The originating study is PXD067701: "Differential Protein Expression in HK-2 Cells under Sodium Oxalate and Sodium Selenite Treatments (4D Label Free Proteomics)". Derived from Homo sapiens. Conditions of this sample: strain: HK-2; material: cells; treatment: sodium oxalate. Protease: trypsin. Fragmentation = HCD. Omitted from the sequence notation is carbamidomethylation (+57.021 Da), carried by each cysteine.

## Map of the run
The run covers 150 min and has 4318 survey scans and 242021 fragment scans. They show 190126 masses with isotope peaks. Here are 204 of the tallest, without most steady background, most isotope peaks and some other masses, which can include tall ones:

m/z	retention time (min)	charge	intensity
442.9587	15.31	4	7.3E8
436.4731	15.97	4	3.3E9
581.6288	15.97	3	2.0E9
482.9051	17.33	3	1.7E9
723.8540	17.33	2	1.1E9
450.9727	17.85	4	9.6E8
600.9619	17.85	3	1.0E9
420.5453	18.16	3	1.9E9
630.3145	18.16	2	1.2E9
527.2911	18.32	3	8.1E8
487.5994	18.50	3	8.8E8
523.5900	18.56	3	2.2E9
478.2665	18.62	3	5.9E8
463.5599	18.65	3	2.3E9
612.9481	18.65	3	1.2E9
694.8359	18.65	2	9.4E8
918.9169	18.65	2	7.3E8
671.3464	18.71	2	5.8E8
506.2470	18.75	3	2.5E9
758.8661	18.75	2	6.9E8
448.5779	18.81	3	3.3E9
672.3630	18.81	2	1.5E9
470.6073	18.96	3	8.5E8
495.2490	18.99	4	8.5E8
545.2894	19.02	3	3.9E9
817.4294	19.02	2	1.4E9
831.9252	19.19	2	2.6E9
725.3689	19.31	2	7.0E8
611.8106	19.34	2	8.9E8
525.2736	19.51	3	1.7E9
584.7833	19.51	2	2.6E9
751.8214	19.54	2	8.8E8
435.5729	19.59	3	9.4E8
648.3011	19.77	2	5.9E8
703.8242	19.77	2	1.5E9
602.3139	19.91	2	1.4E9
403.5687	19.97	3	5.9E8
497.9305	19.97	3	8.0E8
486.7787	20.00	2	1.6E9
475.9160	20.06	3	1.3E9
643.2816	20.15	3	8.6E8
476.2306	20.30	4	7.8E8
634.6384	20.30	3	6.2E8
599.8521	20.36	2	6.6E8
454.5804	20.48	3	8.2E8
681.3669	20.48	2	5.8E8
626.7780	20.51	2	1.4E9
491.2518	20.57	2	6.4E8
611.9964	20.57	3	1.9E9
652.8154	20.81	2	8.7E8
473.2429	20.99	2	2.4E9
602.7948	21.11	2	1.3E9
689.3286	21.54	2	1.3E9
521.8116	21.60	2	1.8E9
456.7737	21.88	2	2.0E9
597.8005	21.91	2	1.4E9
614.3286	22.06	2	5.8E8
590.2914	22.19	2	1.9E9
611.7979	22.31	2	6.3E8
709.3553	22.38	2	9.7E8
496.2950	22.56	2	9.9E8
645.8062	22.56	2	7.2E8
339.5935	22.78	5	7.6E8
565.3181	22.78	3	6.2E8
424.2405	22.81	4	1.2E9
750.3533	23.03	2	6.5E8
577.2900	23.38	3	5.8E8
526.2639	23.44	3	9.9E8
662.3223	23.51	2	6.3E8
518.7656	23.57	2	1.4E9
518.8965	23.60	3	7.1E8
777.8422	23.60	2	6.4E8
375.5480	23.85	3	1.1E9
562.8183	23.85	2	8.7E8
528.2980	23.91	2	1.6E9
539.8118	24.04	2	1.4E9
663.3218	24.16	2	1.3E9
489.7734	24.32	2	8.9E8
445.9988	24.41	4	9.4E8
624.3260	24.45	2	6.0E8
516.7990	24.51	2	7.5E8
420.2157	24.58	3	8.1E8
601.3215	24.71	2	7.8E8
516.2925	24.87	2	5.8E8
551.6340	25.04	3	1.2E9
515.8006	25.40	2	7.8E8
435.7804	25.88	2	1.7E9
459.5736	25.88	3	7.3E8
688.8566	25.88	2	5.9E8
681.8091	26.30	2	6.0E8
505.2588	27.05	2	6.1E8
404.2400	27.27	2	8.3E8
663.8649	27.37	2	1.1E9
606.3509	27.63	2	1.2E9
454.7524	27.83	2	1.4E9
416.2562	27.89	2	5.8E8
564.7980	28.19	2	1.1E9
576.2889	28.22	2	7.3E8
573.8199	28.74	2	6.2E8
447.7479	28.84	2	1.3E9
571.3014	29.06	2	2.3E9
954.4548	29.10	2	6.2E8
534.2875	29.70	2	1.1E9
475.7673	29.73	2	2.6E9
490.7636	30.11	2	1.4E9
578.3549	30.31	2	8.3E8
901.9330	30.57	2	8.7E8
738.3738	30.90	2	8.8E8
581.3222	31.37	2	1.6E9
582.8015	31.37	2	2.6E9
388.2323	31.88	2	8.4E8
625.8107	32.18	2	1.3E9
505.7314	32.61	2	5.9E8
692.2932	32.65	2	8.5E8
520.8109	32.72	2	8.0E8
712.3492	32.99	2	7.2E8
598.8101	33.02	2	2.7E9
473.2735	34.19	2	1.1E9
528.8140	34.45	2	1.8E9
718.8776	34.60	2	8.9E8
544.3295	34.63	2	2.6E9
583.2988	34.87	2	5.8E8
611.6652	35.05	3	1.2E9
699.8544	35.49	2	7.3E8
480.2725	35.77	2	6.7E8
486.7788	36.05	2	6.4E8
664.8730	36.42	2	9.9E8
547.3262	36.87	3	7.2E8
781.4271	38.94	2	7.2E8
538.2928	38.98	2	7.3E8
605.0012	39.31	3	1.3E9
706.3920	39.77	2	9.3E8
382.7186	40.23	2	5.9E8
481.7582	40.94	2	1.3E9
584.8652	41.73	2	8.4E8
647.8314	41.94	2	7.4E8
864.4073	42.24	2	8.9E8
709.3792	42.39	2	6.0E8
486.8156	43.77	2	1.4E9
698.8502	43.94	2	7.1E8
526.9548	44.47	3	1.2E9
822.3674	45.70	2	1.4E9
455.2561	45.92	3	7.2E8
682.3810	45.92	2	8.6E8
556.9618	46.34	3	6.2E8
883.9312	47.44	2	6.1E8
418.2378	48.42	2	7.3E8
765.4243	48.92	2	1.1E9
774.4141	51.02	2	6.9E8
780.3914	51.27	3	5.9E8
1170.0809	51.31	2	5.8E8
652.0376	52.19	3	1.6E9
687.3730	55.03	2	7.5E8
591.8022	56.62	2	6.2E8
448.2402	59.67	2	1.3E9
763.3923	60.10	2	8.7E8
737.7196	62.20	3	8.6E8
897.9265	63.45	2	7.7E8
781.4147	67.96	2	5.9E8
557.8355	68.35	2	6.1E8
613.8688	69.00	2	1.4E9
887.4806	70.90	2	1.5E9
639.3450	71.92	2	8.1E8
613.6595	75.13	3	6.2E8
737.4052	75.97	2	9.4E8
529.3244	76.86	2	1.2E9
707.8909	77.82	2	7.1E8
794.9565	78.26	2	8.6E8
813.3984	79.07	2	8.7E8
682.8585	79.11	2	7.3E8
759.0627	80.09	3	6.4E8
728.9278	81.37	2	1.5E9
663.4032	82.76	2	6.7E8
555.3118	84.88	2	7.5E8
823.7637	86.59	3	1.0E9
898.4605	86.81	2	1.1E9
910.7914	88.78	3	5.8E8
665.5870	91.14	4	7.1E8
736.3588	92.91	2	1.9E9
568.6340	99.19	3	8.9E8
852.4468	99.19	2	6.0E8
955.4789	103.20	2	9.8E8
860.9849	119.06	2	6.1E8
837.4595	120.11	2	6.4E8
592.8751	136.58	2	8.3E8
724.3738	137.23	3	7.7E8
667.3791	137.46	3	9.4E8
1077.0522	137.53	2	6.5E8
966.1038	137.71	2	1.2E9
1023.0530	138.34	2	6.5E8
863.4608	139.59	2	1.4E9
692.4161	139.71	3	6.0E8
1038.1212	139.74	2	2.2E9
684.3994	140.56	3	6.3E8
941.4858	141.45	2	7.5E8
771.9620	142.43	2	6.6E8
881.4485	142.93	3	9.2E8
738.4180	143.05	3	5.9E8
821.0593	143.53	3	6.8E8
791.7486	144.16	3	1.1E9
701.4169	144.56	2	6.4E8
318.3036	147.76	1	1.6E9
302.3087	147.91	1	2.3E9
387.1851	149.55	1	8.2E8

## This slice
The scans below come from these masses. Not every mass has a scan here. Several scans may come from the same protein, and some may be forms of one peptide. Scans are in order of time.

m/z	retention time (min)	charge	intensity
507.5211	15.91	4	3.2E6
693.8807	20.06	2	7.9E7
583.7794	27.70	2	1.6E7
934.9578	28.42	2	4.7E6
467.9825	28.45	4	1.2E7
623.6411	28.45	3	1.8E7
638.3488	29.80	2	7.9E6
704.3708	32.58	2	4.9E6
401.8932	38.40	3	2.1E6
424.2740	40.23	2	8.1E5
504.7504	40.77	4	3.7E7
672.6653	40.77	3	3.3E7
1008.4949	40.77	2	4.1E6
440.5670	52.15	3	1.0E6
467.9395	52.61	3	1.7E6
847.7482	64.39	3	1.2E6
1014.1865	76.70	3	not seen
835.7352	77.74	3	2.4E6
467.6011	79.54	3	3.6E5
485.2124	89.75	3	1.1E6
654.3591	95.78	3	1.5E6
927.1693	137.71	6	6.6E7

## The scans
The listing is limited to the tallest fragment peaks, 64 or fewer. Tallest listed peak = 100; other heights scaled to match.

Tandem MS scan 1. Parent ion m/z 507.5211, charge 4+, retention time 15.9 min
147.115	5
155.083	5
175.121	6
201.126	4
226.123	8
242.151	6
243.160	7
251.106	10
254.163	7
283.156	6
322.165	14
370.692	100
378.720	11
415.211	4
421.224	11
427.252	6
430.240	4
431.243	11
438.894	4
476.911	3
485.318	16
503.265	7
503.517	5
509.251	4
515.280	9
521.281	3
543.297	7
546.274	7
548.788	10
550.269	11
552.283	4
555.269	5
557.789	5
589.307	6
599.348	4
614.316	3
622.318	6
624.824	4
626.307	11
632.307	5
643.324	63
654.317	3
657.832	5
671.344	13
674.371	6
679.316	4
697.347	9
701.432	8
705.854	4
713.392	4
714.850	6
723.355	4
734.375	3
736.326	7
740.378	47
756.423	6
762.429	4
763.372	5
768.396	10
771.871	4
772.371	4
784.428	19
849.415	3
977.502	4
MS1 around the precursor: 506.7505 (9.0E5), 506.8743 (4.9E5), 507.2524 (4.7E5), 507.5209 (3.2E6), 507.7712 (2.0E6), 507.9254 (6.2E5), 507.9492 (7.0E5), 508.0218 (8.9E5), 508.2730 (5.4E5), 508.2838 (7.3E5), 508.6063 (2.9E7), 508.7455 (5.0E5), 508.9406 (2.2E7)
Sequences that fit: {"RTYEEGLKHEANNPQLK": 0.99}
Source protein: Stress-induced-phosphoprotein 1 (STIP1, P31948)
Fragment matches:
147.115  y1
243.160  y4^2+
415.211  b10^3+
421.224  b3
431.243  y11^3+
438.894  b11^3+
476.911  b12^3+
485.318  y4
503.265  precursor-NH3^4+
503.517  precursor-NH3^4+ M+1
548.788  b9-H2O^2+
550.269  b4
557.789  b9^2+
599.348  y5
622.318  b10^2+
657.832  b11^2+
679.316  b5
705.854  b12-H2O^2+
713.392  y6
714.850  b12^2+
736.326  b6
763.372  b13-NH3^2+
771.871  b13^2+
772.371  b13^2+ M+1
784.428  y7
849.415  b7
977.502  b8

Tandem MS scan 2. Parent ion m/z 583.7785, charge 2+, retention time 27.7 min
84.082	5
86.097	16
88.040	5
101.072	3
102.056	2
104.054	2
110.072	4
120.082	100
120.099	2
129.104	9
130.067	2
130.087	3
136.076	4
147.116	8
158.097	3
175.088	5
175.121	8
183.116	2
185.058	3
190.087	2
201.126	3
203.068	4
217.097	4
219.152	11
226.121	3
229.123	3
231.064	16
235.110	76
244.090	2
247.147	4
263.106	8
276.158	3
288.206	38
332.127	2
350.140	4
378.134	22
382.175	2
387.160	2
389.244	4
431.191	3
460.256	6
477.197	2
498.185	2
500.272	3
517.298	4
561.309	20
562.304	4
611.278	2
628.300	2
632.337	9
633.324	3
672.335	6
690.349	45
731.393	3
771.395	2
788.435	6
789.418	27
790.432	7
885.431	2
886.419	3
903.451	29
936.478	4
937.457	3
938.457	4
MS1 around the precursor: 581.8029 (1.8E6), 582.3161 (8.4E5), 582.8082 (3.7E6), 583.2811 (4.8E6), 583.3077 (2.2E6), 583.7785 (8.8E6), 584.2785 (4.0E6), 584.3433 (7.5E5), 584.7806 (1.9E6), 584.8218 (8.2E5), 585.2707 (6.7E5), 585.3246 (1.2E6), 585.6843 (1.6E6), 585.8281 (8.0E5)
Sequences that fit: {"DDFVETGDIR": 0.99}
Source protein: Lysosome membrane protein 2 (SCARB2, Q14108)
Fragment matches:
86.097  imm. L/I
88.040  a1
102.056  imm. E
120.082  imm. F
158.097  y1-NH3
175.121  y1
201.126  int VE-CO
203.068  a2
219.152  int FV-CO
229.123  int VE
231.064  b2
235.110  int DF-CO
247.147  int FV
263.106  int DF
288.206  y2
350.140  a3
378.134  b3
460.256  y4
561.309  y5
672.335  y6-H2O
690.349  y6
789.418  y7

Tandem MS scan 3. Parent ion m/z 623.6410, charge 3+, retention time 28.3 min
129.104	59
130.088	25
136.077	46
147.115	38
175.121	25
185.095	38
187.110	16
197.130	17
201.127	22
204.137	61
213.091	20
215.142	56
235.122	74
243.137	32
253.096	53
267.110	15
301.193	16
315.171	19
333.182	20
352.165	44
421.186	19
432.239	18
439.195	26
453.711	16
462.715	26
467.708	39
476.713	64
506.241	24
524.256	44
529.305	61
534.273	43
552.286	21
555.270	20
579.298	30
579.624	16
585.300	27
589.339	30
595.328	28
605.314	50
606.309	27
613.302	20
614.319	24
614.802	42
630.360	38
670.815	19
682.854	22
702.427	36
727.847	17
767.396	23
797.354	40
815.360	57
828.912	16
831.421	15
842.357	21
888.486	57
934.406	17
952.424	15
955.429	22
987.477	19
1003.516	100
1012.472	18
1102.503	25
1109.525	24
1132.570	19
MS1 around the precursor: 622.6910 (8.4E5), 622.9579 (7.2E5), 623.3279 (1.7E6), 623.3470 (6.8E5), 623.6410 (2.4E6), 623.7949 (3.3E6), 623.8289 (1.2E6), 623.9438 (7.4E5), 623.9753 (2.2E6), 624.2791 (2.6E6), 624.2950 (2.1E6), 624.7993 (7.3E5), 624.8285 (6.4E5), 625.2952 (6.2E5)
Sequences that fit: {"DPYEHEALFHTPVEGK": 0.99}
Source protein: GrpE protein homolog 1, mitochondrial (GRPEL1, Q9HAV7)
Fragment matches:
129.104  y1-H2O
130.088  y1-NH3
136.077  imm. Y
147.115  y1
185.095  a2
187.110  y2-NH3
204.137  y2
213.091  b2
315.171  y3-H2O
333.182  y3
529.305  y5
585.300  y15^3+
605.314  y11-H2O^2+
614.319  y11^2+
630.360  y6
670.815  b11^2+
682.854  y12^2+
767.396  y7
828.912  y14^2+
842.357  b7
955.429  b8
1102.503  b9

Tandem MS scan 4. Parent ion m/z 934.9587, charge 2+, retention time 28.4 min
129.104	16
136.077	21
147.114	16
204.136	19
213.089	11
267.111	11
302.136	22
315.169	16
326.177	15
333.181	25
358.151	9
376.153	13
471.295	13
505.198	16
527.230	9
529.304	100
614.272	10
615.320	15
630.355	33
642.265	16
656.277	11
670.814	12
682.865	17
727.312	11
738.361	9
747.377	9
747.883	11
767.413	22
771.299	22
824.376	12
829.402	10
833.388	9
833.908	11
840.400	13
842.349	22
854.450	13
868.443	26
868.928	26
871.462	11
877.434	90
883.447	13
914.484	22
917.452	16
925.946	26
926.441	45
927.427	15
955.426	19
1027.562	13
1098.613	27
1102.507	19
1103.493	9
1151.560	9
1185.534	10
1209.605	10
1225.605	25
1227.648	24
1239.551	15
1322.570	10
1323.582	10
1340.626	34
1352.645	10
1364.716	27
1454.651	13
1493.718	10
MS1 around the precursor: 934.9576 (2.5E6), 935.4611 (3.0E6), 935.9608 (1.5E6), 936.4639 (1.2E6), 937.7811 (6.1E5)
Same neutral mass as scan 3, at another charge and at about the same time. Recurring here: that scan's b11^2+, y1, y2, y3, y5, y6, y7 and y12^2+.
Sequences that fit: {"DPYEHEALFHTPVEGK": 0.99}
Source protein: GrpE protein homolog 1, mitochondrial (GRPEL1, Q9HAV7)
Fragment matches:
129.104  y1-H2O
136.077  imm. Y
147.114  y1
204.136  y2
213.089  b2
267.111  int EH
315.169  y3-H2O
333.181  y3
376.153  b3
505.198  b4
527.230  int PYEH
529.304  y5
630.355  y6
642.265  b5
656.277  int PYEHE
670.814  b11^2+
682.865  y12^2+
727.312  int PYEHEA
747.377  y13^2+
747.883  y13^2+ M+1
767.413  y7
771.299  b6
824.376  b14-H2O^2+
833.388  b14^2+
842.349  b7
868.443  y15-H2O^2+
868.928  y15-NH3^2+
877.434  y15^2+
914.484  y8
925.946  precursor-H2O^2+
926.441  precursor-NH3^2+
927.427  a8
955.426  b8
1027.562  y9
1098.613  y10
1102.507  b9
1227.648  y11
1239.551  b10
1340.626  b11
1364.716  y12

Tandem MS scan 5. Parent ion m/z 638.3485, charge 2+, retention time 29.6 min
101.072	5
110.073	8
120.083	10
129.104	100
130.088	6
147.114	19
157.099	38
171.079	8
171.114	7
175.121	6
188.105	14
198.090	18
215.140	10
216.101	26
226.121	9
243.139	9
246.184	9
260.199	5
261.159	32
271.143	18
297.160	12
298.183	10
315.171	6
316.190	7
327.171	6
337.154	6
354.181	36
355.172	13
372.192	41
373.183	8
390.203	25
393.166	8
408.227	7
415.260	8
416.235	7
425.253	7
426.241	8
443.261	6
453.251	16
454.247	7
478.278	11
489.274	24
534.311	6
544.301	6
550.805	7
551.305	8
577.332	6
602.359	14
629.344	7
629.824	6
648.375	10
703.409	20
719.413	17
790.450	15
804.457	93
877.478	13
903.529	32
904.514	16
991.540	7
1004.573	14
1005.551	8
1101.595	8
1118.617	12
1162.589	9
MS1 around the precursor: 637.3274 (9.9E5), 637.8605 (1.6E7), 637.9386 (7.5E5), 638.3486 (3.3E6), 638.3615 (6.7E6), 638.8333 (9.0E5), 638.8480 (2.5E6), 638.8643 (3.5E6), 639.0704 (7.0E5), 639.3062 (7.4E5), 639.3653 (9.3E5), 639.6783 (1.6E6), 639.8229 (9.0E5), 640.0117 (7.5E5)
Sequences that fit: {"IGNNSAAAVSMLK": 0.90}
Source protein: Proteasome subunit alpha type-4 (PSMA4, P25789)
Fragment matches:
129.104  y1-H2O
130.088  y1-NH3
147.114  y1
171.114  b2
260.199  y2
478.278  y4
577.332  y5
629.344  precursor-H2O^2+
629.824  precursor-NH3^2+
648.375  y6
719.413  y7
790.450  y8
877.478  y9
991.540  y10
1162.589  y12

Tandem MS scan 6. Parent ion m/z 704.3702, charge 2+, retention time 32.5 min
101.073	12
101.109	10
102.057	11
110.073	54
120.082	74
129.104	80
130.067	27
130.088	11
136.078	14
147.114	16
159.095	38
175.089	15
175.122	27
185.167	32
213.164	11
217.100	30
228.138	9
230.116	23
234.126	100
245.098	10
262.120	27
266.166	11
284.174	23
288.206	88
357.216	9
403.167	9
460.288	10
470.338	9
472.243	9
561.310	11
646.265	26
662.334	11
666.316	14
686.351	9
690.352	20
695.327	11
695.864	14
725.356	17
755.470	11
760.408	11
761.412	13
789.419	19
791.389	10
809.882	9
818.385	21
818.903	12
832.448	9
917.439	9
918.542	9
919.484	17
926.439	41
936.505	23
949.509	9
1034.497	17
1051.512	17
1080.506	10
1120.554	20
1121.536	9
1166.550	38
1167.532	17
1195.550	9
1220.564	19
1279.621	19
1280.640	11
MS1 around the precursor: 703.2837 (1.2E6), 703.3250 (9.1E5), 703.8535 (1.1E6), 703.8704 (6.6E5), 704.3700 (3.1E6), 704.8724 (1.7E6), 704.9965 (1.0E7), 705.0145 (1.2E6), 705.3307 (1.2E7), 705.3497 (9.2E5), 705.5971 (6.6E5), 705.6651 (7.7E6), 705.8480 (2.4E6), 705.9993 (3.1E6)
Against scan 2, this peptide measures about 241.18 Da heavier. Recurring here: scan 2's y1, y2, y5, y6 and y7. Moved by the same mass: that scan's b2 to 472.243 (b4 here).
Sequences that fit: {"KLDDFVETGDIR": 0.99}
Source protein: Lysosome membrane protein 2 (SCARB2, Q14108)
Fragment matches:
101.109  a1
102.057  imm. E
120.082  imm. F
175.122  y1
288.206  y2
357.216  b3
472.243  b4
561.310  y5
690.352  y6
695.864  precursor-NH3^2+
789.419  y7
936.505  y8
1034.497  y9-NH3
1051.512  y9
1166.550  y10
1279.621  y11

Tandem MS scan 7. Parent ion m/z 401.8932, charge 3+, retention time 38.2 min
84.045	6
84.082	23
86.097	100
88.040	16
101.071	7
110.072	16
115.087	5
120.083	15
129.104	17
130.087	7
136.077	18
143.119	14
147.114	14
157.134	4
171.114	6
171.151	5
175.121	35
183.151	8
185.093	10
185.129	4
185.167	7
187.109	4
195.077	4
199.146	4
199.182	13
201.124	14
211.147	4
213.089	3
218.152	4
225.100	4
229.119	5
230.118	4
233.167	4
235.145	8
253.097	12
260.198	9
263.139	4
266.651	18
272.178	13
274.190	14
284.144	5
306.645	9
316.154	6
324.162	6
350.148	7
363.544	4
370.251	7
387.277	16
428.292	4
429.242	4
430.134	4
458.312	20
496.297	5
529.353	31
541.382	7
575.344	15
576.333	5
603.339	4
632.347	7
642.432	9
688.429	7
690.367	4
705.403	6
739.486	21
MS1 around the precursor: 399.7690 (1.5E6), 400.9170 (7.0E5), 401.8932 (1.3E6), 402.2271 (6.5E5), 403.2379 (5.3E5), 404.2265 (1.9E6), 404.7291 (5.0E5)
Sequences that fit: {"DPDHPLAALVR": 0.99}
Source protein: Splicing factor, suppressor of white-apricot homolog (SFSWAP, Q12872)
Fragment matches:
86.097  imm. L/I
88.040  a1
110.072  imm. H
157.134  int LA-CO
175.121  y1
183.151  int PL-CO
185.093  a2
185.129  int LA
195.077  b2-H2O
211.147  int PL
213.089  b2
225.100  int DH-CO
253.097  int DH
274.190  y2
350.148  int PDH
370.251  y7^2+
387.277  y3
458.312  y4
496.297  y9^2+
529.353  y5
642.432  y6
739.486  y7

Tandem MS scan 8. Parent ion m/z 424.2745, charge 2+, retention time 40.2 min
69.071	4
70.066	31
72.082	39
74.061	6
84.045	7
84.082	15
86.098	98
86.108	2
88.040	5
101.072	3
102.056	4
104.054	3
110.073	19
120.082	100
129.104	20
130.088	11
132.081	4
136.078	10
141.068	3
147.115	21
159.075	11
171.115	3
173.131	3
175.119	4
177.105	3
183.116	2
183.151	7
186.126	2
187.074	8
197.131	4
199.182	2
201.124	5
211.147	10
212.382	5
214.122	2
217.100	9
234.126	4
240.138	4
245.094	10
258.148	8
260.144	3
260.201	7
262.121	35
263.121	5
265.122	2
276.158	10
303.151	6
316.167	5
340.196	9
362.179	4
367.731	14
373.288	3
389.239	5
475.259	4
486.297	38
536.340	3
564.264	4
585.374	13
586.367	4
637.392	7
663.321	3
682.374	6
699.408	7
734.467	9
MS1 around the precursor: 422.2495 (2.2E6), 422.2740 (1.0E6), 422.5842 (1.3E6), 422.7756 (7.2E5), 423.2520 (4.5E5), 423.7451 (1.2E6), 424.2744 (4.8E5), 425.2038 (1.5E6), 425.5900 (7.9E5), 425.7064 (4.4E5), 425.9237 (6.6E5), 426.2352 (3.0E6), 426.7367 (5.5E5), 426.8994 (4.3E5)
Sequences that fit: {"IPTYLLK": 0.85}
Source protein: BRISC and BRCA1-A complex member 2 (BABAM2, Q9NXR7)
Fragment matches:
70.066  imm. P
74.061  imm. T
84.082  imm. K-NH3
86.098  imm. L/I
129.104  y1-H2O
130.088  y1-NH3
136.078  imm. Y
147.115  y1
183.151  a2
211.147  b2
260.201  y2
367.731  y6^2+
373.288  y3
475.259  b4
536.340  y4
637.392  y5
734.467  y6

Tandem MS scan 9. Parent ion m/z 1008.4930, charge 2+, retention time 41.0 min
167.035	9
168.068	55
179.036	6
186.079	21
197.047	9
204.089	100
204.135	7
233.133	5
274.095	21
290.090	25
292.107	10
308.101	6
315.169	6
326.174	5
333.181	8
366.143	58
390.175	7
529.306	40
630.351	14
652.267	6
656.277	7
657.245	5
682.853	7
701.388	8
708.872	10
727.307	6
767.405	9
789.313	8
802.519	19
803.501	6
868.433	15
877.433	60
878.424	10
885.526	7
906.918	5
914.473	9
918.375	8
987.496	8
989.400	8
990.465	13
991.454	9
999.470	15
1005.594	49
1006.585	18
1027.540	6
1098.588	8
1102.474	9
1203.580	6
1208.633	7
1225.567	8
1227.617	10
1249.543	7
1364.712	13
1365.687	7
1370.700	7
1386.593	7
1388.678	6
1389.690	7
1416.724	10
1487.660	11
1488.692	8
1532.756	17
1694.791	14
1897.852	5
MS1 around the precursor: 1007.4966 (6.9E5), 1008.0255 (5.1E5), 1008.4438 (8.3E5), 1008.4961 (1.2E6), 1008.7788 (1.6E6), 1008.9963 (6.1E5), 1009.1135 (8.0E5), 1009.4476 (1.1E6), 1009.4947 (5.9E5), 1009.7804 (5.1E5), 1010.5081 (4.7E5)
Against scan 4, the neutral mass is about 147.07 Da heavier. The peaks in common include that scan's y5, y6, y7, y8, y9, y12, y12^2+ and y15^2+. Moved by the same mass: that scan's b4 to 652.267 (b5 here), b6 to 918.375 (b7 here), b7 to 989.400 (b8 here), b8 to 1102.474 (b9 here), b10 to 1386.593 (b11 here).
Sequences that fit: {"FDPYEHEALFHTPVEGK": 0.99}
Source protein: GrpE protein homolog 1, mitochondrial (GRPEL1, Q9HAV7)
Fragment matches:
204.135  y2
315.169  y3-H2O
326.174  int PVE
333.181  y3
529.306  y5
630.351  y6
652.267  b5
682.853  y12^2+
727.307  int PYEHEA
767.405  y7
789.313  b6
868.433  y15-H2O^2+
877.433  y15^2+
906.918  b15^2+
914.473  y8
918.375  b7
989.400  b8
999.470  precursor-H2O^2+
1027.540  y9
1098.588  y10
1102.474  b9
1227.617  y11
1249.543  b10
1364.712  y12
1386.593  b11
1487.660  b12

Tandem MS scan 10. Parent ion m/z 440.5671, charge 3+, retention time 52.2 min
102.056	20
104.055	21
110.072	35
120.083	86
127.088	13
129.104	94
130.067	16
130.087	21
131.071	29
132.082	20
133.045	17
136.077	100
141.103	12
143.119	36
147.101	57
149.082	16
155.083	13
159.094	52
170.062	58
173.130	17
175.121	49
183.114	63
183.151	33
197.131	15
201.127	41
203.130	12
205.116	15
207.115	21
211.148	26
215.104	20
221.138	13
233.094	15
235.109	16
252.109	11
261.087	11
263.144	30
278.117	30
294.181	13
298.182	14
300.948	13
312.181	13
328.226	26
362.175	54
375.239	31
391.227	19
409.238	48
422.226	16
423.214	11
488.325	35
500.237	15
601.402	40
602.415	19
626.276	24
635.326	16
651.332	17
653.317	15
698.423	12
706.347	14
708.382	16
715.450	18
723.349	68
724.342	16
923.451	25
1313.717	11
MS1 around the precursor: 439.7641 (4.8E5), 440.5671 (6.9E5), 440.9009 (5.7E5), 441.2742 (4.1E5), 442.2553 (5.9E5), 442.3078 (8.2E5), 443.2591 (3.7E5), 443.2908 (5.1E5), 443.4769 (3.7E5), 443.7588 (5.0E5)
Sequences that fit: {"WPLSLPGCPHR": 0.99}
Source protein: Lysosomal acid phosphatase (ACP2, P11117)
Fragment matches:
110.072  imm. H
133.045  imm. C(cam)
159.094  imm. W
175.121  y1
205.116  y3^2+
312.181  y2
362.175  y6^2+
391.227  y3-H2O
409.238  y3
626.276  y5
723.349  y6
923.451  y8

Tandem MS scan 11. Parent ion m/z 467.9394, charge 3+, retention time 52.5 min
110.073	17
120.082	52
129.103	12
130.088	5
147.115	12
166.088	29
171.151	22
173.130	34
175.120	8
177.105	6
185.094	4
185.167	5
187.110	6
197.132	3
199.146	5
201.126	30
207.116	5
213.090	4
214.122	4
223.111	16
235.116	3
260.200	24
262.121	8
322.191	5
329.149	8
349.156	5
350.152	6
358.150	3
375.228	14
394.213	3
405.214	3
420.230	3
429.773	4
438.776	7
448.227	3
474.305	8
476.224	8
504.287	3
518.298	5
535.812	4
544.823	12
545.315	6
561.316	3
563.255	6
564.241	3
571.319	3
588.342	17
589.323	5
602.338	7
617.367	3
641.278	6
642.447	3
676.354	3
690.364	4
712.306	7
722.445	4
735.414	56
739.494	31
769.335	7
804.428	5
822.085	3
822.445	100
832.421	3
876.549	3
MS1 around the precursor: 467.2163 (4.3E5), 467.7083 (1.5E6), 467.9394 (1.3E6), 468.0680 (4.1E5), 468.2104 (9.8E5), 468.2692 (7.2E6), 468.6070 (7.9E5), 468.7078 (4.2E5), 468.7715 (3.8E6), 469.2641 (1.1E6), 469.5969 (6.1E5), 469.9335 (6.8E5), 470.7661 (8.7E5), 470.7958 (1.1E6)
Against scan 7, the neutral mass is about 198.14 Da heavier. Recurring here: that scan's y1, y6 and y7.
Sequences that fit: {"VVDPDHPLAALVR": 0.90}
Source protein: Splicing factor, suppressor of white-apricot homolog (SFSWAP, Q12872)
Fragment matches:
110.073  imm. H
171.151  a2
175.120  y1
199.146  b2
438.776  y8^2+
535.812  y10-H2O^2+
544.823  y10^2+
602.338  y11^2+
642.447  y6
722.445  y7-NH3
739.494  y7
876.549  y8

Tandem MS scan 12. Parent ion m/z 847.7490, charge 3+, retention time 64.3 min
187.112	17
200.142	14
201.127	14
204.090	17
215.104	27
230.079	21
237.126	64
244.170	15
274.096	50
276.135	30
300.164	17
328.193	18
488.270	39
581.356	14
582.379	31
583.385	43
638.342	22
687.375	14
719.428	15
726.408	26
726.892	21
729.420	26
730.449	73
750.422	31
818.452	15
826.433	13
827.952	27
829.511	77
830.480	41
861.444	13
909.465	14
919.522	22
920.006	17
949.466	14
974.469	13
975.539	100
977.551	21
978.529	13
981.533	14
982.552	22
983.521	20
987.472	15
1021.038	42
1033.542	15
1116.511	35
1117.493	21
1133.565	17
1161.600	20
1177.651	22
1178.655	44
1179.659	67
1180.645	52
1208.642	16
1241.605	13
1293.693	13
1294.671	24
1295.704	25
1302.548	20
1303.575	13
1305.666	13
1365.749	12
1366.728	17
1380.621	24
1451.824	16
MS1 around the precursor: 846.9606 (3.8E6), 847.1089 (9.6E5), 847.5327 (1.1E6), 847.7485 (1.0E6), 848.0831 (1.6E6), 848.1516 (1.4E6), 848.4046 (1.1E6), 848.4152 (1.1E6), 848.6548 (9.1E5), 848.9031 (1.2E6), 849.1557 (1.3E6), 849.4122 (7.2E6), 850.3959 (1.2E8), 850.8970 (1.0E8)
Sequences that fit: {"TYPKDPYQEEEWPQGFGQLTK": 0.60}
Source protein: Lysosomal acid phosphatase (ACP2, P11117), if the peptide is right
Fragment matches:
237.126  a2
488.270  y9^2+
750.422  y7
861.444  y8-NH3
975.539  y9
1161.600  y10
1380.621  b11

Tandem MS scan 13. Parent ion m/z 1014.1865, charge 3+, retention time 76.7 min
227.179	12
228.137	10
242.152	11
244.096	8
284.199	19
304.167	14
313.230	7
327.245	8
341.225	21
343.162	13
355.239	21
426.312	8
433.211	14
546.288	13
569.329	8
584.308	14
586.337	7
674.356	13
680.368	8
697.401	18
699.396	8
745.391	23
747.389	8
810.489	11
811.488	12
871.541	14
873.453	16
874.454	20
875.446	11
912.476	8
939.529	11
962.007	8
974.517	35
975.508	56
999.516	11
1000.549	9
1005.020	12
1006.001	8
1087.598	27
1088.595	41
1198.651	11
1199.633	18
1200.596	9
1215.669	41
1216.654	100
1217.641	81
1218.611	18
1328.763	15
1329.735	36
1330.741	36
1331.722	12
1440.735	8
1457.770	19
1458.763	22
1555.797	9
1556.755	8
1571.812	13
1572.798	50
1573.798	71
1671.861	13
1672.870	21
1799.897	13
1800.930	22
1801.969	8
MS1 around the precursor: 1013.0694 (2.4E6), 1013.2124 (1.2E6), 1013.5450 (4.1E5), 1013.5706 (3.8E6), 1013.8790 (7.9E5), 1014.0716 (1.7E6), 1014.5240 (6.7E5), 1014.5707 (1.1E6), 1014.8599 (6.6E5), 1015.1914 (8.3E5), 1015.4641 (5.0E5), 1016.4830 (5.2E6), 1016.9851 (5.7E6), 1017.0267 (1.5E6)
Sequences that fit: {"FDPYEHEALFHTPVEGKEPGTVALVSK(+43.01)": 0.40}
Source protein: GrpE protein homolog 1, mitochondrial (GRPEL1, Q9HAV7), if the peptide is right
Fragment matches:
586.337  y11^2+

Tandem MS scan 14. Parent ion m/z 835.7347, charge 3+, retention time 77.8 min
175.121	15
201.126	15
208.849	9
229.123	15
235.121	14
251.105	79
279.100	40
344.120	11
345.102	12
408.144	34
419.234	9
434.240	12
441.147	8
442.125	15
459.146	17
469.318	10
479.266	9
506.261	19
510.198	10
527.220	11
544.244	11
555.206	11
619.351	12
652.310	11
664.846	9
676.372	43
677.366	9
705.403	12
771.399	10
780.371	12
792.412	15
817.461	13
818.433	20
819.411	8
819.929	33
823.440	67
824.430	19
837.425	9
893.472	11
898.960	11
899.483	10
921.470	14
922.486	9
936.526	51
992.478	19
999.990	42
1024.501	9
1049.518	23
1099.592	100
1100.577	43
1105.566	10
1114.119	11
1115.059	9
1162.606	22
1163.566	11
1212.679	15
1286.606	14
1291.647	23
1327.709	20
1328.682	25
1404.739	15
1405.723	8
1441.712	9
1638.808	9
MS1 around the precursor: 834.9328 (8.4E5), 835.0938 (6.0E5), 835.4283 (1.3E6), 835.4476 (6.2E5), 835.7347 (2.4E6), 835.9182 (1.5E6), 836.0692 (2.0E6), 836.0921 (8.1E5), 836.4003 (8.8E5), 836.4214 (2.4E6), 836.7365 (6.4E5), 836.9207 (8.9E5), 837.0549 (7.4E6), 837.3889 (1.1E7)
Sequences that fit: {"DYEVSDSAPHLEGLAEFQENVR": 0.99}
Source protein: Kinetochore protein Spc25 (SPC25, Q9HBM1)
Fragment matches:
175.121  y1
251.105  a2
279.100  b2
408.144  b3
771.399  y13^2+
792.412  y6
819.929  y14^2+
898.960  y16^2+
921.470  y7
992.478  y8
999.990  y18^2+
1049.518  y19^2+
1105.566  y9
1162.606  y10
1291.647  y11
1404.739  y12
1638.808  y14

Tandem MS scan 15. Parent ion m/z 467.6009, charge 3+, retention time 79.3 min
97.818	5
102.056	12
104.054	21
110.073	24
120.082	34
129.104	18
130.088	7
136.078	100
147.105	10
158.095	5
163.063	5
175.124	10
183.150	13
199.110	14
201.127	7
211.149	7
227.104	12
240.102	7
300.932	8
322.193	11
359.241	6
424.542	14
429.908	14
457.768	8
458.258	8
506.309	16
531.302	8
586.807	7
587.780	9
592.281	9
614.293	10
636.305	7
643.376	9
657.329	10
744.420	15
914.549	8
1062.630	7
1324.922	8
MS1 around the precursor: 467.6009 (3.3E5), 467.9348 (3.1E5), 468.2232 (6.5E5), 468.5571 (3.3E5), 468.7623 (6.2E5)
Sequences that fit: {"LPEFGITHFIAR": 0.99}
Source protein: Fermitin family homolog 2 (FERMT2, Q96AC1)
Fragment matches:
102.056  imm. E
110.073  imm. H
120.082  imm. F
158.095  y1-NH3
183.150  a2
211.149  b2
322.193  y5^2+
359.241  y3
457.768  y8^2+
506.309  y4
531.302  y9^2+
586.807  y10-H2O^2+
643.376  y5
744.420  y6

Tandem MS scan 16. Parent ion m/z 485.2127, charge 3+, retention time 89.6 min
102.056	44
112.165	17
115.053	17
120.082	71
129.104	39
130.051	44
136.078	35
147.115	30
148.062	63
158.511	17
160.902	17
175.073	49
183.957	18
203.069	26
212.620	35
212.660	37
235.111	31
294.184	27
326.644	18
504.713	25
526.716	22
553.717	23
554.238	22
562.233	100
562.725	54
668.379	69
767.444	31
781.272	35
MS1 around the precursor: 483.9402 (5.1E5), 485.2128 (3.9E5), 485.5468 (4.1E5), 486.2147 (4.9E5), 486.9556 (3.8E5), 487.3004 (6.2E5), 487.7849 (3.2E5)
Sequences that fit: unassigned

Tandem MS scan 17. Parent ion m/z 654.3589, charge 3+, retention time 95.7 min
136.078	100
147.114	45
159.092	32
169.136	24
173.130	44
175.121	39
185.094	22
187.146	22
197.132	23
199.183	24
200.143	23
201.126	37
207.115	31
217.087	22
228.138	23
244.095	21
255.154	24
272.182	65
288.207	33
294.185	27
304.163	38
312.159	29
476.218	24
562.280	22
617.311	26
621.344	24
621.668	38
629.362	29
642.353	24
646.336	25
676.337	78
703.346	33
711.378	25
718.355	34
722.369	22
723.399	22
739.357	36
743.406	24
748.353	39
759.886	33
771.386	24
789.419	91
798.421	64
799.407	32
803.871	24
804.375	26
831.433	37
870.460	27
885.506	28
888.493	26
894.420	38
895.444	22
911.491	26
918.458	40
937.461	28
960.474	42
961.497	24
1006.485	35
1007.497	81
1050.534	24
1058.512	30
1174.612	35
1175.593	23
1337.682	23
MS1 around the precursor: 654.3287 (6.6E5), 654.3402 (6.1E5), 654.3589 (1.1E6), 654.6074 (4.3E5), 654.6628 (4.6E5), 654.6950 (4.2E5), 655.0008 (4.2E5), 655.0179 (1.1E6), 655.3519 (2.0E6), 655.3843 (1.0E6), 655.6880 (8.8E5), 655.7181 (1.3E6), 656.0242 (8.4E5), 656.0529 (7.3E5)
Sequences that fit: {"VPSINLYTIELTHGEFK": 0.99}
Source protein: Phospholipase D1 (PLD1, Q13393)
Fragment matches:
136.078  imm. Y
147.114  y1
169.136  a2
197.132  b2
294.185  y2
617.311  y5
718.355  y6
831.433  y7
870.460  b8-H2O
888.493  b8
960.474  y8
1174.612  y10
1337.682  y11

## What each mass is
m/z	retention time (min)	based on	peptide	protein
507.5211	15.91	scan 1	RTYEEGLKHEANNPQLK	STIP1
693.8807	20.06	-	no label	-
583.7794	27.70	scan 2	DDFVETGDIR	SCARB2
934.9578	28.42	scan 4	DPYEHEALFHTPVEGK	GRPEL1
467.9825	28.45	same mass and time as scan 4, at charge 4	DPYEHEALFHTPVEGK	GRPEL1
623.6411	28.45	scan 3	DPYEHEALFHTPVEGK	GRPEL1
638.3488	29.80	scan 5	IGNNSAAAVSMLK	PSMA4
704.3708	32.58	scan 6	KLDDFVETGDIR	SCARB2
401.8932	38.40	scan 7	DPDHPLAALVR	SFSWAP
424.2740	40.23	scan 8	IPTYLLK	BABAM2
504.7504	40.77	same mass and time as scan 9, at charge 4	FDPYEHEALFHTPVEGK	GRPEL1
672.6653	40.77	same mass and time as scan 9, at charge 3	FDPYEHEALFHTPVEGK	GRPEL1
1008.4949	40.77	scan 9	FDPYEHEALFHTPVEGK	GRPEL1
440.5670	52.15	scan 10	WPLSLPGCPHR	ACP2
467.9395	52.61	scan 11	VVDPDHPLAALVR	SFSWAP
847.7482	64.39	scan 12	TYPKDPYQEEEWPQGFGQLTK (uncertain)	ACP2, if the peptide is right
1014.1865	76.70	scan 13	FDPYEHEALFHTPVEGKEPGTVALVSK(+43.01) (only a guess)	GRPEL1, if the peptide is right
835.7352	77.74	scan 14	DYEVSDSAPHLEGLAEFQENVR	SPC25
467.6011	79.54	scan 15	LPEFGITHFIAR	FERMT2
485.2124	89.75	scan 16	no label	-
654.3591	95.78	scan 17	VPSINLYTIELTHGEFK	PLD1
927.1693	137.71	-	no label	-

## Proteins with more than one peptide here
- Scans 2 and 6: 2 peptides of Lysosome membrane protein 2 (SCARB2, Q14108). These scans cover residues 391-402 of its 478 residues.
- Scans 3, 4 and 9: 2 peptides of GrpE protein homolog 1, mitochondrial (GRPEL1, Q9HAV7). These scans cover residues 170-186 of its 217 residues. Scan 13 may belong here too.
- Scans 7 and 11: 2 peptides of Splicing factor, suppressor of white-apricot homolog (SFSWAP, Q12872). These scans cover residues 319-331 of its 951 residues.